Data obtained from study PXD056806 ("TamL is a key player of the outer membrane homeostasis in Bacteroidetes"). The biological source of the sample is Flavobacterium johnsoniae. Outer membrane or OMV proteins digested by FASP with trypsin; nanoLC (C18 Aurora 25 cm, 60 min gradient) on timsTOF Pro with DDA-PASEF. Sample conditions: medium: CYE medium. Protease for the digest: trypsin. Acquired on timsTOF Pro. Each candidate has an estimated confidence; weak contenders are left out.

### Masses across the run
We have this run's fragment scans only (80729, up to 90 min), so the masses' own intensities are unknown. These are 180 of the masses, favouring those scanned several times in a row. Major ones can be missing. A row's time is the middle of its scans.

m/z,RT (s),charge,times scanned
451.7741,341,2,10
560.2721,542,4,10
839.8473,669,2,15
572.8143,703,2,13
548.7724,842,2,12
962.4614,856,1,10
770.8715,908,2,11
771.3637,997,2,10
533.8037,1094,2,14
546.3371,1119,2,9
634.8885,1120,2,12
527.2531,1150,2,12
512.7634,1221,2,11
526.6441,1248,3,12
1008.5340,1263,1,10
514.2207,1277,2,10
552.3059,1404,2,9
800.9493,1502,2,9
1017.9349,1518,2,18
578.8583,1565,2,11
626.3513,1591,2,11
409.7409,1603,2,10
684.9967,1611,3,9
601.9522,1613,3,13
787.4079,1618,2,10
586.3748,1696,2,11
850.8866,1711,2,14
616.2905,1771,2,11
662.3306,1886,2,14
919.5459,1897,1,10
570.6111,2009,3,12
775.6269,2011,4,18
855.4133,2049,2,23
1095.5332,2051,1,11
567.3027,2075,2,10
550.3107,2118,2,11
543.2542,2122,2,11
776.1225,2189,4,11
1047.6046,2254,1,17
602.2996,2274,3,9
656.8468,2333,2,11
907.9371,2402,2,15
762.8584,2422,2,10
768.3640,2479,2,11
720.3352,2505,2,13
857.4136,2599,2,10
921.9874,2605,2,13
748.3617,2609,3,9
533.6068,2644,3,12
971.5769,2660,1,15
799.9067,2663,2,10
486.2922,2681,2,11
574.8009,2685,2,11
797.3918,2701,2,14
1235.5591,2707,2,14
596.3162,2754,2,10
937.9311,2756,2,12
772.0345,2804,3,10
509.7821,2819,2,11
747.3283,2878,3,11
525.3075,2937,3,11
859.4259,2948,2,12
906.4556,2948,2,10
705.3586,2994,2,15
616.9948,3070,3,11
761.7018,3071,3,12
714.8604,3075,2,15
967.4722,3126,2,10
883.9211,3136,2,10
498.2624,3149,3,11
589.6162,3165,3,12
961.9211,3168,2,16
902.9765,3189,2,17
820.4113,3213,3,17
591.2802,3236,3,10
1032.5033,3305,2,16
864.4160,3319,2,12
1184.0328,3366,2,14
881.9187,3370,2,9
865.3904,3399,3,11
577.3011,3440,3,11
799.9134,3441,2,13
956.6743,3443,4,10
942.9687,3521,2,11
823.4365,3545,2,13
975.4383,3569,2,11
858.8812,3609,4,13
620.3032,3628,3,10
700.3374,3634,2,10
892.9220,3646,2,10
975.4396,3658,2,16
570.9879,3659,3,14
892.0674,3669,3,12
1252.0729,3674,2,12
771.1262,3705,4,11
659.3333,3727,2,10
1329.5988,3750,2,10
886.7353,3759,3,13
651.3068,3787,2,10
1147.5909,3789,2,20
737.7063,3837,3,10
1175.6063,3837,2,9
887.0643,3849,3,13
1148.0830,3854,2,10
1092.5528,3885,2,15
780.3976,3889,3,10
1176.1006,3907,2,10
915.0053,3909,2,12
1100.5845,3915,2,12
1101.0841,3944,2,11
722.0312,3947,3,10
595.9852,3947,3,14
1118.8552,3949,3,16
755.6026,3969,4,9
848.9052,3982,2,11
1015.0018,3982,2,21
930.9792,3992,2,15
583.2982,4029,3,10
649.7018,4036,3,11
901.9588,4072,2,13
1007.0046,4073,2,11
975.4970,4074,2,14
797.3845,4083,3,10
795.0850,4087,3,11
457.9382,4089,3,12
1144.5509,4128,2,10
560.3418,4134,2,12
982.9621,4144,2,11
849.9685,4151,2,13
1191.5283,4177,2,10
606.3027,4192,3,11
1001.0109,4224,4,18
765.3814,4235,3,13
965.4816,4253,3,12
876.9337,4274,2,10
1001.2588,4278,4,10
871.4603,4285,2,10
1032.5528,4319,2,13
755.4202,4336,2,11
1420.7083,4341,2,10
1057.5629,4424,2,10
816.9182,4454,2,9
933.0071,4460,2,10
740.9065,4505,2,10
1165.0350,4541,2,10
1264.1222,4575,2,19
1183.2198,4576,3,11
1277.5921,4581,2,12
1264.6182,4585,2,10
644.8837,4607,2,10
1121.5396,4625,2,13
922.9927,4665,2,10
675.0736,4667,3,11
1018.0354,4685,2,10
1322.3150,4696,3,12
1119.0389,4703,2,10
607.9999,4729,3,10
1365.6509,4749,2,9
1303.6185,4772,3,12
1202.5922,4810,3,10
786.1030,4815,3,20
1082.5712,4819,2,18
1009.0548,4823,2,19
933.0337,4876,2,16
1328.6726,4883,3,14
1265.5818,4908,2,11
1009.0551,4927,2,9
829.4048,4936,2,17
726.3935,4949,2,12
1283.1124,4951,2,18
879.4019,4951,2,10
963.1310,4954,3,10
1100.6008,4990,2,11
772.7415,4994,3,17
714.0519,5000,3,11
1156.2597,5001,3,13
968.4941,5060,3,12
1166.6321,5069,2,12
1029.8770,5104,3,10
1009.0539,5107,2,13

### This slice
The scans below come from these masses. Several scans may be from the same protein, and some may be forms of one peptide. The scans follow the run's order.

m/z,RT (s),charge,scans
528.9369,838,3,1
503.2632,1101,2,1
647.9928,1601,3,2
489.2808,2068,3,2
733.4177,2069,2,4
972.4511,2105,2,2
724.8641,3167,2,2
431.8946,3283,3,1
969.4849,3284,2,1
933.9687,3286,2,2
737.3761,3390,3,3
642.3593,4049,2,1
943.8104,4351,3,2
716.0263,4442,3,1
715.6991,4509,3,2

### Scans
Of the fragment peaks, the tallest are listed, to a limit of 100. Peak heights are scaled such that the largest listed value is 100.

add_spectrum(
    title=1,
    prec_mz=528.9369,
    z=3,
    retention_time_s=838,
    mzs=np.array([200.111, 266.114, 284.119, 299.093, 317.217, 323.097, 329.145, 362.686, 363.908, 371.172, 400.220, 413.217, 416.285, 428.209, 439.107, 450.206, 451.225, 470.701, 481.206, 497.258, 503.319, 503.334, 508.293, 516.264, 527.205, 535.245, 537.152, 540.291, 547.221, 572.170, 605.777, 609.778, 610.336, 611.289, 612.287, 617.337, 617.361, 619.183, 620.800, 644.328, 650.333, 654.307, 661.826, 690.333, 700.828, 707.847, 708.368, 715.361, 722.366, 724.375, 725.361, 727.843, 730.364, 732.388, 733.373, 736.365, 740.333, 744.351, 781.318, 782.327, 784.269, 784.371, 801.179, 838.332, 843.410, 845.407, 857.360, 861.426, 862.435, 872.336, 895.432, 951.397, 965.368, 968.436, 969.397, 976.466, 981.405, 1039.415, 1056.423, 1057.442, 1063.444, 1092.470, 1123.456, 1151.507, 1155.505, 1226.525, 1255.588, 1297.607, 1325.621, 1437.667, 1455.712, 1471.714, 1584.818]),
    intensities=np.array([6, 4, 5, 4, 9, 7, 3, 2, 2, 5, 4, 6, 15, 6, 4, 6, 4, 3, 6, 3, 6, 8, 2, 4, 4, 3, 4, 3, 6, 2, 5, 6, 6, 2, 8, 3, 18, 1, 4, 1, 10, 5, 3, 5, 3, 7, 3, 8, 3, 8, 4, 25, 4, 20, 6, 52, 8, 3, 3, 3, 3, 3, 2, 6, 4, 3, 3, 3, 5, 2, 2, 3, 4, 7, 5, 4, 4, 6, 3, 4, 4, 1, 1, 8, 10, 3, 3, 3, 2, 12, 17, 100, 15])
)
Candidate: LGDRPANEDNSVVAK
How sure: 0.99
Source protein: TonB-dependent receptor (Fjoh_3901, A5FD15)
Interpreted peaks:
mz,ion
317.217,y3
362.686,b7++
400.220,int NSVV
416.285,y4
503.319,y5
527.205,int PANED
610.336,b6
617.361,y6
650.333,y12++
707.847,y13++
715.361,y7-NH3
724.375,b7
727.843,y14-NH3++
732.388,y7
736.365,y14++
843.410,y8-H2O
861.426,y8
968.436,b9
1151.507,b11-H2O
1471.714,y14

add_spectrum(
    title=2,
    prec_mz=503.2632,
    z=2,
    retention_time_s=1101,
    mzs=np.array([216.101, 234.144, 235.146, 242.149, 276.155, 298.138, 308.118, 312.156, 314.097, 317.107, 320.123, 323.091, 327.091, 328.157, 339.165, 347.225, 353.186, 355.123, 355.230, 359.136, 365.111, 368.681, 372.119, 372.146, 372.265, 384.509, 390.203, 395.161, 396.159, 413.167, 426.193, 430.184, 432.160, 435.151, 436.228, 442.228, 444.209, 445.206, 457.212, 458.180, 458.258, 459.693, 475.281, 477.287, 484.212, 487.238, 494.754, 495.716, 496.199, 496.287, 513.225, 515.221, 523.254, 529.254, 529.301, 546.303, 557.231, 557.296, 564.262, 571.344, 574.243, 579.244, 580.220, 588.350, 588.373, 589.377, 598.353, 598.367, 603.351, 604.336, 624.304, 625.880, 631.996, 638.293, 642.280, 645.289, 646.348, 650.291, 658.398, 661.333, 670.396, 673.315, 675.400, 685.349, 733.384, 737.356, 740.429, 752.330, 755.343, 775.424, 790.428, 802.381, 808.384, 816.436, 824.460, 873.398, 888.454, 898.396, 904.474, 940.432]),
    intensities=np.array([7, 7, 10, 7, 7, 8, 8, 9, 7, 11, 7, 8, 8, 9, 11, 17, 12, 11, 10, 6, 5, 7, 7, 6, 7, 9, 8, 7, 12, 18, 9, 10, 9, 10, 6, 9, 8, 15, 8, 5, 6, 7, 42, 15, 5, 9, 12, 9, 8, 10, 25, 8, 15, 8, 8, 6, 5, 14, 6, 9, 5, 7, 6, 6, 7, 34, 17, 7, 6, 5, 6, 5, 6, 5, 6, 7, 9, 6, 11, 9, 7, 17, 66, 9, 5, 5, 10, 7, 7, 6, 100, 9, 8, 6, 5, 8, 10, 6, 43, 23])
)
Candidate: TNDSLQISK
How sure: 0.99
Source protein: TonB-dependent receptor (Fjoh_3901, A5FD15)
Interpreted peaks:
mz,ion
216.101,b2
234.144,y2
314.097,b3-NH3
317.107,int NDS
347.225,y3
355.230,int LQI
444.209,int DSLQ
458.258,y4-NH3
475.281,y4
494.754,prec-NH3++
513.225,b5-H2O
571.344,y5-NH3
588.373,y5
642.280,b6-NH3
675.400,y6
755.343,b7-NH3
790.428,y7
904.474,y8

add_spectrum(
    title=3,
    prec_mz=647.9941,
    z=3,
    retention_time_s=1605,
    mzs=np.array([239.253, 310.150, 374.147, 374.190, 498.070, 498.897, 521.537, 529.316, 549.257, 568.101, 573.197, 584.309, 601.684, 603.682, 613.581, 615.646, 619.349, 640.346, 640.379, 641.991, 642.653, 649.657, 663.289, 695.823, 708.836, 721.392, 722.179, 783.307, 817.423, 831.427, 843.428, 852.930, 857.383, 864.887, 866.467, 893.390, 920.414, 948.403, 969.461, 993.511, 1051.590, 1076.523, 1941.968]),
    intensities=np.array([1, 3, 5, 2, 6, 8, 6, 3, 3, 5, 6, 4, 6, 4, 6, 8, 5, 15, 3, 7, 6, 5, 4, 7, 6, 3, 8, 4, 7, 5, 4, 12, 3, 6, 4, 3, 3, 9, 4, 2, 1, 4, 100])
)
Candidate: THAHTDIN[Deamidated]GKFTLEQTK
How sure: 0.65
Alternative assignments: another sequence or form, probability 0.35
Source protein: TonB-dependent receptor (Fjoh_3901, A5FD15), if the peptide is right
Interpreted peaks:
mz,ion
310.150,b3
640.346,y11++
641.991,prec-H2O+++
663.289,b6
843.428,y15-H2O++
866.467,y7
948.403,b9
1051.590,y9
1076.523,b10
1941.968,prec

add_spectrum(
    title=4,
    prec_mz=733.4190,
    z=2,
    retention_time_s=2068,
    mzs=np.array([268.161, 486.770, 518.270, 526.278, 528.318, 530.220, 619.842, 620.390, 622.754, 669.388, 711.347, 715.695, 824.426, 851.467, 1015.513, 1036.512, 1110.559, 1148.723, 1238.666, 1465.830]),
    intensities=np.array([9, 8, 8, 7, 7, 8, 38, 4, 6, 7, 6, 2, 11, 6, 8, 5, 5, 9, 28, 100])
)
Candidate: KVPGLFIGQHAGGGK
How sure: 0.90
Source protein: TonB-dependent receptor (Fjoh_3901, A5FD15)
Interpreted peaks:
mz,ion
526.278,y6
528.318,int PGLFI
619.842,y13++
711.347,y8
824.426,y9
1238.666,y13
1465.830,prec

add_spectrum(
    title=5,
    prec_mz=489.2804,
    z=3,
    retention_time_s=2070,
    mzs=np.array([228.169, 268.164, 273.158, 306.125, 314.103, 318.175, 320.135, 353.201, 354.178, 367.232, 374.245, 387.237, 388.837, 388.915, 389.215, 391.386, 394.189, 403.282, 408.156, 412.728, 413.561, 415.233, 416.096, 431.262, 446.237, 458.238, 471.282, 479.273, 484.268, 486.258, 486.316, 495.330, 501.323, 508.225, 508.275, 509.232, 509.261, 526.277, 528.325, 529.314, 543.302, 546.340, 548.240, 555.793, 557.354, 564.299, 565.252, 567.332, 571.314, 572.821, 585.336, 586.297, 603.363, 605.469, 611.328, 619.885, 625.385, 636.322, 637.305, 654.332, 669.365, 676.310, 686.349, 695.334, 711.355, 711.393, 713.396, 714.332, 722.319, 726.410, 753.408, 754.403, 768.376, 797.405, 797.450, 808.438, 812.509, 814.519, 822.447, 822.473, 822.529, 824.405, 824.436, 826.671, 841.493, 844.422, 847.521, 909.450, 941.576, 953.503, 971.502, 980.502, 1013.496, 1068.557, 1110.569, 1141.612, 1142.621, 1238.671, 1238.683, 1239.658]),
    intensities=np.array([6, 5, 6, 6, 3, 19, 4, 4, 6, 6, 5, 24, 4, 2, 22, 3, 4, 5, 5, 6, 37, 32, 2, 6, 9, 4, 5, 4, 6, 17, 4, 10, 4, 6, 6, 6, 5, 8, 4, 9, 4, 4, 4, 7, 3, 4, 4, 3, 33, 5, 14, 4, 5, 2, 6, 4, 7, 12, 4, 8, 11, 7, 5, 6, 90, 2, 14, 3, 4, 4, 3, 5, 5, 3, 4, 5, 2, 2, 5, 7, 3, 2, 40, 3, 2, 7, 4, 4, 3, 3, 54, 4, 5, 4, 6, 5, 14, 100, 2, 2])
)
Same neutral mass as scan 4, in a different charge state and at about the same time. Shared peaks include scan 4's y6, y8, y9 and y13.
Candidate: KVPGLFIGQHAGGGK
How sure: 0.99
Source protein: TonB-dependent receptor (Fjoh_3901, A5FD15)
Interpreted peaks:
mz,ion
228.169,b2
268.164,int PGL
318.175,y4
367.232,int VPGL
374.245,int LFI
389.215,y5
412.728,y9++
413.561,y13+++
415.233,int PGLF
446.237,int FIGQ
486.258,y10++
495.330,b5
526.277,y6
571.314,y12++
611.328,y13-NH3++
637.305,y7-NH3
654.332,y7
669.365,y14++
711.355,y8
812.509,b8
824.436,y9
971.502,y10
1141.612,y12
1238.671,y13

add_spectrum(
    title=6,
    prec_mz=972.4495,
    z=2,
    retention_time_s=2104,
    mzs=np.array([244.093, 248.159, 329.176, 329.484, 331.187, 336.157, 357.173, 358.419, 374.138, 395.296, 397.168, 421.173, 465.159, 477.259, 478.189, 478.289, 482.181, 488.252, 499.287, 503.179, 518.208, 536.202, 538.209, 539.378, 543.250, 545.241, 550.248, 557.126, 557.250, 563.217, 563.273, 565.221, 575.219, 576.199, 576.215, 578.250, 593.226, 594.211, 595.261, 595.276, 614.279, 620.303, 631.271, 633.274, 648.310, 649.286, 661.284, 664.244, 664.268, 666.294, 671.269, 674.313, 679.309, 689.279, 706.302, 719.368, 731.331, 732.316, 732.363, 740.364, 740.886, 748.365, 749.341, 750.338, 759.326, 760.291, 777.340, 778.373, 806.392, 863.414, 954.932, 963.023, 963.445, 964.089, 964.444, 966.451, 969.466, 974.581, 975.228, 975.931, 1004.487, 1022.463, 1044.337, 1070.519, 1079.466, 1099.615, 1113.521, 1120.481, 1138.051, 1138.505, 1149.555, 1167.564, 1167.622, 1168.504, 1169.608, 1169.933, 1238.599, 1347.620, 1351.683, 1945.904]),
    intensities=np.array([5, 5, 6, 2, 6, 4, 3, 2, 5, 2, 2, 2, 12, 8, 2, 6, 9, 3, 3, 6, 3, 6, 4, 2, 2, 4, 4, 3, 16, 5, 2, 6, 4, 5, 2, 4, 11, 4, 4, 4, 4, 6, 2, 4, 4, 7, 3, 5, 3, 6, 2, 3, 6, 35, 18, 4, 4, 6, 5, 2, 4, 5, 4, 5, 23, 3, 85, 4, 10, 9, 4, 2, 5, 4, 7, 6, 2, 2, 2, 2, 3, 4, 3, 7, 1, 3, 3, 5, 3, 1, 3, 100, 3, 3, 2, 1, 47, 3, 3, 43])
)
Candidate: GYEDQLAPTYSNQTQTK
How sure: 0.99
Source protein: TonB-dependent receptor (Fjoh_3901, A5FD15)
Interpreted peaks:
mz,ion
244.093,int DQ
248.159,y2
465.159,b4
477.259,y4
536.202,int YEDQ
565.221,a5
575.219,b5-H2O
576.199,b5-NH3
593.226,b5
689.279,b6-NH3
706.302,b6
719.368,y6
740.364,y13++
749.341,a7
759.326,b7-H2O
777.340,b7
806.392,y7
963.445,prec-H2O++
969.466,y8
1070.519,y9
1120.481,b10-H2O
1138.505,b10
1149.555,y10-H2O
1167.564,y10
1238.599,y11
1351.683,y12

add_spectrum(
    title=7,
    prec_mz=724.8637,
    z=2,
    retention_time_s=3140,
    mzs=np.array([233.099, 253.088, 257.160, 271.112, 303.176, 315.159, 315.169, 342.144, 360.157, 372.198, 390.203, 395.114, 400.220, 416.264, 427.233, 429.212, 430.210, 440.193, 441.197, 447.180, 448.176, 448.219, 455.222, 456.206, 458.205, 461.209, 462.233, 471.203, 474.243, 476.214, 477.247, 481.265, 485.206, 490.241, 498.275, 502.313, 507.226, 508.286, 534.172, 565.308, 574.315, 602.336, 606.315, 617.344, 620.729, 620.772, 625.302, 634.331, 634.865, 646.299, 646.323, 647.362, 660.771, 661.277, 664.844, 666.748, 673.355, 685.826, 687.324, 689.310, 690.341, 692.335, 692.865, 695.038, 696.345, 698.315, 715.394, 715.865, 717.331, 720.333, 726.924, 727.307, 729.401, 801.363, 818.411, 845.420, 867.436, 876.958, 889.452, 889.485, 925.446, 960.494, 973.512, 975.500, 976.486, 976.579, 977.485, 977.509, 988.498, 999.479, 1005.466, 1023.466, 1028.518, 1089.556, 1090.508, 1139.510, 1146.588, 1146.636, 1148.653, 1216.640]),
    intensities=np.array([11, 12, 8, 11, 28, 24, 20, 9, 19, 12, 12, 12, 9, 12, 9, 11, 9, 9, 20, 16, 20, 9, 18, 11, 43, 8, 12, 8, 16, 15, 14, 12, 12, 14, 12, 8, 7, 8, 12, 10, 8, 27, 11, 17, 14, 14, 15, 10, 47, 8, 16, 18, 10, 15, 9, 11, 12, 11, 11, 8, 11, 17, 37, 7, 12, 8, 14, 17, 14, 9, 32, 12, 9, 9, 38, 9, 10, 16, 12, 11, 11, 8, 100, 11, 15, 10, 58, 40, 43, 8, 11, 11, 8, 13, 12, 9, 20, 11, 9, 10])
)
Candidate: SNTGISASEWIQR
How sure: 0.99
Source protein: Transcriptional regulator, AraC family (Fjoh_3096, A5FFA5)
Interpreted peaks:
mz,ion
303.176,y2
342.144,b4-H2O
360.157,b4
416.264,y3
455.222,b5-H2O
456.206,b5-NH3
602.336,y4
715.865,prec-H2O++
818.411,y6
889.452,y7
976.486,y8
1089.556,y9
1146.588,y10

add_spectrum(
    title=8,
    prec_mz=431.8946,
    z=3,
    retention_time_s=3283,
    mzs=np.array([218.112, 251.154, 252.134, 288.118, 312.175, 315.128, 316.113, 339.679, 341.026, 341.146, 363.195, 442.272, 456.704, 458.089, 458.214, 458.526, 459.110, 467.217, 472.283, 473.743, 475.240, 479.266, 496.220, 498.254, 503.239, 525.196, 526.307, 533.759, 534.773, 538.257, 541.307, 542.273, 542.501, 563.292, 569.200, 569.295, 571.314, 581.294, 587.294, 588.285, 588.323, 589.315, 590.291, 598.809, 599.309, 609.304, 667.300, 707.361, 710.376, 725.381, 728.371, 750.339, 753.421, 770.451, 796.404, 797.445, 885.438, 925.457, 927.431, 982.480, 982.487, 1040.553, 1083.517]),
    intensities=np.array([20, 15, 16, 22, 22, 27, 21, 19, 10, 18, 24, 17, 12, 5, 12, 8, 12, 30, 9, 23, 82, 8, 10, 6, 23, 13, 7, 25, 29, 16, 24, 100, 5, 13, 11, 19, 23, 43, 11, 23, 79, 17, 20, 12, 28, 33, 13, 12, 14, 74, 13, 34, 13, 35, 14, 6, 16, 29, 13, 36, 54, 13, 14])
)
Candidate: PITGEAHLYHR
How sure: 0.99
Source protein: Large ribosomal subunit protein bL32 (rpmF, A5FM90)
Interpreted peaks:
mz,ion
288.118,int TGE
312.175,y2
363.195,y5++
458.214,y3-NH3
475.240,y3
498.254,b5
533.759,y9-NH3++
542.273,y9++
569.295,b6
588.323,y4
590.291,y10-NH3++
598.809,y10++
725.381,y5
925.457,y7
982.487,b9
1083.517,y9

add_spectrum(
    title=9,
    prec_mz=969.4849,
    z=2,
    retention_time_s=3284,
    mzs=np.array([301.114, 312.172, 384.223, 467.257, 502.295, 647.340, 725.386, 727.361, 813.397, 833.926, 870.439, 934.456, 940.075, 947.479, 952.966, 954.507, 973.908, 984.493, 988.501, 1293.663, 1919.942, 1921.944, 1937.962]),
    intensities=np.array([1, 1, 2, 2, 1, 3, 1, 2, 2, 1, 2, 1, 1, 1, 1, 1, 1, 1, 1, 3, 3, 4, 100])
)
Candidate: AQIATC[Carbamidomethyl]PITGEAHLYHR
How sure: 0.90
Source protein: Large ribosomal subunit protein bL32 (rpmF, A5FM90)
Interpreted peaks:
mz,ion
312.172,y2
384.223,b4
467.257,b5-H2O
647.340,y11++
725.386,y5
727.361,y12++
813.397,y14++
1293.663,y11
1937.962,prec

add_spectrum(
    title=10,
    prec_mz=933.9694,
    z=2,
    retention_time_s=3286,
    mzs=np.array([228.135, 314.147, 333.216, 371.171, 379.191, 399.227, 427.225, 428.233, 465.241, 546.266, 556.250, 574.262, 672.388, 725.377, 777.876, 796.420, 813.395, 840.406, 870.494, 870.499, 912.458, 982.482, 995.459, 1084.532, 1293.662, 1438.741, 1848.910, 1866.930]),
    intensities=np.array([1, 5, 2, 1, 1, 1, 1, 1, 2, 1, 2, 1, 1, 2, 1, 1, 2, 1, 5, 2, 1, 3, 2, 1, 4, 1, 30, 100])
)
Relative to scan 9, the neutral mass is about 71.03 Da lighter. Shared peaks include scan 9's y5, y11 and y14++.
Candidate: QIATC[Carbamidomethyl]PITGEAHLYHR
How sure: 0.90
Source protein: Large ribosomal subunit protein bL32 (rpmF, A5FM90)
Interpreted peaks:
mz,ion
546.266,a5
556.250,b5-H2O
574.262,b5
725.377,y5
777.876,y13++
796.420,y6
813.395,y14++
982.482,y8
1293.662,y11
1866.930,prec

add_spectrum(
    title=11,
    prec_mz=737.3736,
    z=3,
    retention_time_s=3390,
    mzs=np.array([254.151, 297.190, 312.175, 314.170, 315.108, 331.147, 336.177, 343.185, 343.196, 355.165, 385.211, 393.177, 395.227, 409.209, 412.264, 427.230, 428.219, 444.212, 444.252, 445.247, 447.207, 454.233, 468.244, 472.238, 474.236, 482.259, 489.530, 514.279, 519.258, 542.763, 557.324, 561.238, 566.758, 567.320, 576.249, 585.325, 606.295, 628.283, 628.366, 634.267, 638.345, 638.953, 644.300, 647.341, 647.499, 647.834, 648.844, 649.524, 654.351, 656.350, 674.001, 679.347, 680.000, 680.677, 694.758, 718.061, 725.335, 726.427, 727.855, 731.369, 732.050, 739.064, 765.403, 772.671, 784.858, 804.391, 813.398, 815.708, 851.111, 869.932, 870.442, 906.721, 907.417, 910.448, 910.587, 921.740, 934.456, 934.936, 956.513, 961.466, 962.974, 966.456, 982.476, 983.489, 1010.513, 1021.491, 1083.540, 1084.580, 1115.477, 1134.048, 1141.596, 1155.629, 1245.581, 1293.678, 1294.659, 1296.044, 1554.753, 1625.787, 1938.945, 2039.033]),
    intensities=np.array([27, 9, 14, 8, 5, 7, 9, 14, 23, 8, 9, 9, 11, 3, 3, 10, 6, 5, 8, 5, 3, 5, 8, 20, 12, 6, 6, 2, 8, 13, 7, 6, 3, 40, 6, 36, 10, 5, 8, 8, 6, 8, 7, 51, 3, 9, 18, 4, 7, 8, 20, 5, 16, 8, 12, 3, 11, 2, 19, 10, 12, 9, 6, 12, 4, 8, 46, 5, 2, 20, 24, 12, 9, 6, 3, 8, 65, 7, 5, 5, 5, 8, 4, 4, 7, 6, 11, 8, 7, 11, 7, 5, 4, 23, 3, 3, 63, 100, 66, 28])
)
Relative to scan 9, the neutral mass is about 272.14 Da heavier. Shared peaks include that scan's y2, y11, y11++ and y14++.
Candidate: ATVAQ[Deamidated]IATC[Carbamidomethyl]PITGEAHLYHR
How sure: 0.90
Source protein: Large ribosomal subunit protein bL32 (rpmF, A5FM90)
Interpreted peaks:
mz,ion
254.151,b3-H2O
312.175,y2
314.170,int AQ[Deamidated]I
343.196,b4
454.233,b5-H2O
472.238,b5
557.324,a6
567.320,b6-H2O
585.325,b6
628.366,a7
638.345,b7-H2O
647.341,y11++
656.350,b7
731.369,prec-H2O+++
804.391,y14-H2O++
813.398,y14++
869.932,y15++
870.442,y15++ isotope
934.456,y16++
961.466,y17-NH3++
982.476,y8
1010.513,y18-H2O++
1083.540,y9
1293.678,y11
1554.753,y13
1625.787,y14
1938.945,y17

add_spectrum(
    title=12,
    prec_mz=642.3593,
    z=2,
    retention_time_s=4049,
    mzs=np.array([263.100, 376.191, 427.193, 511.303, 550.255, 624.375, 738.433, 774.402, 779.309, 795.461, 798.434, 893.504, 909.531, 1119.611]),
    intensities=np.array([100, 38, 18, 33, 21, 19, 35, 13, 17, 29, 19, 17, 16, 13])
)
Candidate: DFLLGNLNHIK
How sure: 0.99
Source protein: Phosphoenolpyruvate synthase (SAMN05444388_105134, A0A1M5NUX8)
Interpreted peaks:
mz,ion
263.100,b2
376.191,b3
511.303,y4
624.375,y5
738.433,y6
795.461,y7
1119.611,b10-H2O

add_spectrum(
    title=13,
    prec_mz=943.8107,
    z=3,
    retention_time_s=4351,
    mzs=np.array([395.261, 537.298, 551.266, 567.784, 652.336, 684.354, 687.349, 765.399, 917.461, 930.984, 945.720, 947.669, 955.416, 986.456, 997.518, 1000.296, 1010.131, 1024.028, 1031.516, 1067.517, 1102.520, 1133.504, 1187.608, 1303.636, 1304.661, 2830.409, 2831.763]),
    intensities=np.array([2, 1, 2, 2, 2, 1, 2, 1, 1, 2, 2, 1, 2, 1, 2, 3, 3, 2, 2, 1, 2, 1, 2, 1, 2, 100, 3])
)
Candidate: SIEEPKGNDYLPLAPAHTLMN[Deamidated]GFSVK
How sure: 0.90
Source protein: TonB-dependent receptor (Fjoh_3901, A5FD15)
Interpreted peaks:
mz,ion
537.298,y5
567.784,y10++
652.336,y6
684.354,b6
687.349,y13++
997.518,y9
1024.028,b19++
1133.504,b10
1187.608,y11-H2O

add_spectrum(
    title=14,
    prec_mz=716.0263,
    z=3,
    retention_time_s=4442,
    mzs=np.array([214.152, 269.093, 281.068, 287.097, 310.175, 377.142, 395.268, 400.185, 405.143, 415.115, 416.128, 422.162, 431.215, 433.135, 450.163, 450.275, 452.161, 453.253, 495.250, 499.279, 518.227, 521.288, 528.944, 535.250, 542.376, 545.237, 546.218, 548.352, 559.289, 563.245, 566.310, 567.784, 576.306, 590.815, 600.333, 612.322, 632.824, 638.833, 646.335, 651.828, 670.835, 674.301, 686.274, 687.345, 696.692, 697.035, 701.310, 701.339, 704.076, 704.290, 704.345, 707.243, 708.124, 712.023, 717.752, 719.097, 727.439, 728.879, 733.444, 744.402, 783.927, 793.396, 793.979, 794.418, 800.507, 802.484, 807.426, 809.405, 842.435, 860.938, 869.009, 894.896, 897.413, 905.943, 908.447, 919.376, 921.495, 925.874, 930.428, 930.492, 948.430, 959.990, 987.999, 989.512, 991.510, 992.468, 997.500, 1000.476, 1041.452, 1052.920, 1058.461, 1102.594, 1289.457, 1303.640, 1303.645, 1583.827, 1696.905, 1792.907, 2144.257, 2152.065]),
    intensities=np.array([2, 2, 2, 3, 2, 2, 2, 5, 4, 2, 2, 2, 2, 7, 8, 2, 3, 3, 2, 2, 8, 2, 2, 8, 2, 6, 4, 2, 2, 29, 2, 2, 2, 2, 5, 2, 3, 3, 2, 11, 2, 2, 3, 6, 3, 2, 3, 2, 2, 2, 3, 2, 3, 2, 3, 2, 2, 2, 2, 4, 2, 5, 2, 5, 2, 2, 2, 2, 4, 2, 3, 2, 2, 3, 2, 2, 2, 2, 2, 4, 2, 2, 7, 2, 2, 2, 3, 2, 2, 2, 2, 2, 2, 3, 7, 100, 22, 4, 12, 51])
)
Candidate: GNDYLPLAPAHTLMN[Deamidated]GFSVK
How sure: 0.45
Alternative assignments: another sequence or form, probability 0.55
Source protein: TonB-dependent receptor (Fjoh_3901, A5FD15), if the peptide is right
Interpreted peaks:
mz,ion
269.093,b3-H2O
287.097,b3
395.268,int LPLA
433.135,b4-NH3
450.163,b4
535.250,a5
545.237,b5-H2O
546.218,b5-NH3
563.245,b5
567.784,y10++
651.828,y12++
687.345,y13++
921.495,y17-H2O++
930.492,y17++
987.999,y18++
997.500,y9
1000.476,b19++
1583.827,y15
1696.905,y16

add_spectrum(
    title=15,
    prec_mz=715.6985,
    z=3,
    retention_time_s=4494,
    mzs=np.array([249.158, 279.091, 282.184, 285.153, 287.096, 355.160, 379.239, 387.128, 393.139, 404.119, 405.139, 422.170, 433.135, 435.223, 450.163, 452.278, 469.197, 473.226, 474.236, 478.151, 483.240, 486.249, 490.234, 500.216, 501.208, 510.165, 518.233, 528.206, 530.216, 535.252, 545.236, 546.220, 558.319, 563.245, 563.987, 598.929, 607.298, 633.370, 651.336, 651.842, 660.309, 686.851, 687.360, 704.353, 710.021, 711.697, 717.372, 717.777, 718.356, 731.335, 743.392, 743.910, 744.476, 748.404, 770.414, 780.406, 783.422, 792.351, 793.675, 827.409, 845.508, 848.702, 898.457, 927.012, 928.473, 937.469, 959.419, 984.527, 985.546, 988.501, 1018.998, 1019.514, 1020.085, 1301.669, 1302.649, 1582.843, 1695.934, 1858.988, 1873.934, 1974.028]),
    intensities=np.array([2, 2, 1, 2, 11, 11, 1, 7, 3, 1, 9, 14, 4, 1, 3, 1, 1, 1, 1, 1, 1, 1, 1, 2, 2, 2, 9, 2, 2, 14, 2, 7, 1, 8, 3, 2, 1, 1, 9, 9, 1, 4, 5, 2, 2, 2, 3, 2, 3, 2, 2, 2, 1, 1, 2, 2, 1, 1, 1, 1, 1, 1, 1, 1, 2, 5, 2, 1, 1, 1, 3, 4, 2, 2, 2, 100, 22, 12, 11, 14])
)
Candidate: GNDYLPLAPAHTLMNGFSVK
How sure: 0.90
Source protein: TonB-dependent receptor (Fjoh_3901, A5FD15)
Interpreted peaks:
mz,ion
287.096,b3
393.139,int NDY
422.170,a4
433.135,b4-NH3
450.163,b4
483.240,int HTLM
535.252,a5
545.236,b5-H2O
546.220,b5-NH3
563.245,b5
651.336,y6
660.309,b6
686.851,y13++
710.021,prec-NH3+++
743.392,y14++
783.422,y15-NH3++
827.409,b8-NH3
1301.669,y12
1582.843,y15
1695.934,y16
1858.988,y17
1974.028,y18

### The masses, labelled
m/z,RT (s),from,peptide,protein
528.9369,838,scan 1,LGDRPANEDNSVVAK,TonB-dependent receptor (A5FD15)
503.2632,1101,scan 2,TNDSLQISK,TonB-dependent receptor (A5FD15)
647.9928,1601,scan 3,THAHTDIN[Deamidated]GKFTLEQTK (uncertain),"TonB-dependent receptor (A5FD15), if the peptide is right"
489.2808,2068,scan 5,KVPGLFIGQHAGGGK,TonB-dependent receptor (A5FD15)
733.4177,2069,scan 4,KVPGLFIGQHAGGGK,TonB-dependent receptor (A5FD15)
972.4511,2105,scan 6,GYEDQLAPTYSNQTQTK,TonB-dependent receptor (A5FD15)
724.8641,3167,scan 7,SNTGISASEWIQR,"Transcriptional regulator, AraC family (A5FFA5)"
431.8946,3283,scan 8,PITGEAHLYHR,rpmF
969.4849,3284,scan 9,AQIATC[Carbamidomethyl]PITGEAHLYHR,rpmF
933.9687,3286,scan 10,QIATC[Carbamidomethyl]PITGEAHLYHR,rpmF
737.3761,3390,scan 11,ATVAQ[Deamidated]IATC[Carbamidomethyl]PITGEAHLYHR,rpmF
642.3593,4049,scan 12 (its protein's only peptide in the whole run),DFLLGNLNHIK,Phosphoenolpyruvate synthase (A0A1M5NUX8) (rests on one peptide)
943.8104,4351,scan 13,SIEEPKGNDYLPLAPAHTLMN[Deamidated]GFSVK,TonB-dependent receptor (A5FD15)
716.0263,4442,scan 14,GNDYLPLAPAHTLMN[Deamidated]GFSVK (only a guess),"TonB-dependent receptor (A5FD15), if the peptide is right"
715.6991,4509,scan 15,GNDYLPLAPAHTLMNGFSVK,TonB-dependent receptor (A5FD15)

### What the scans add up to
- Scans 1, 2, 4, 5, 6, 13 and 15: 6 peptides of TonB-dependent receptor (Fjoh_3901, A5FD15). These scans cover residues 62-70, 131-145, 474-490, 612-637 and 651-665 of its 734 residues. Scans 3 and 14 may belong here too.
- Scans 8, 9, 10 and 11: 4 peptides of Large ribosomal subunit protein bL32 (rpmF, A5FM90). These scans cover residues 22-41 of its 64 residues.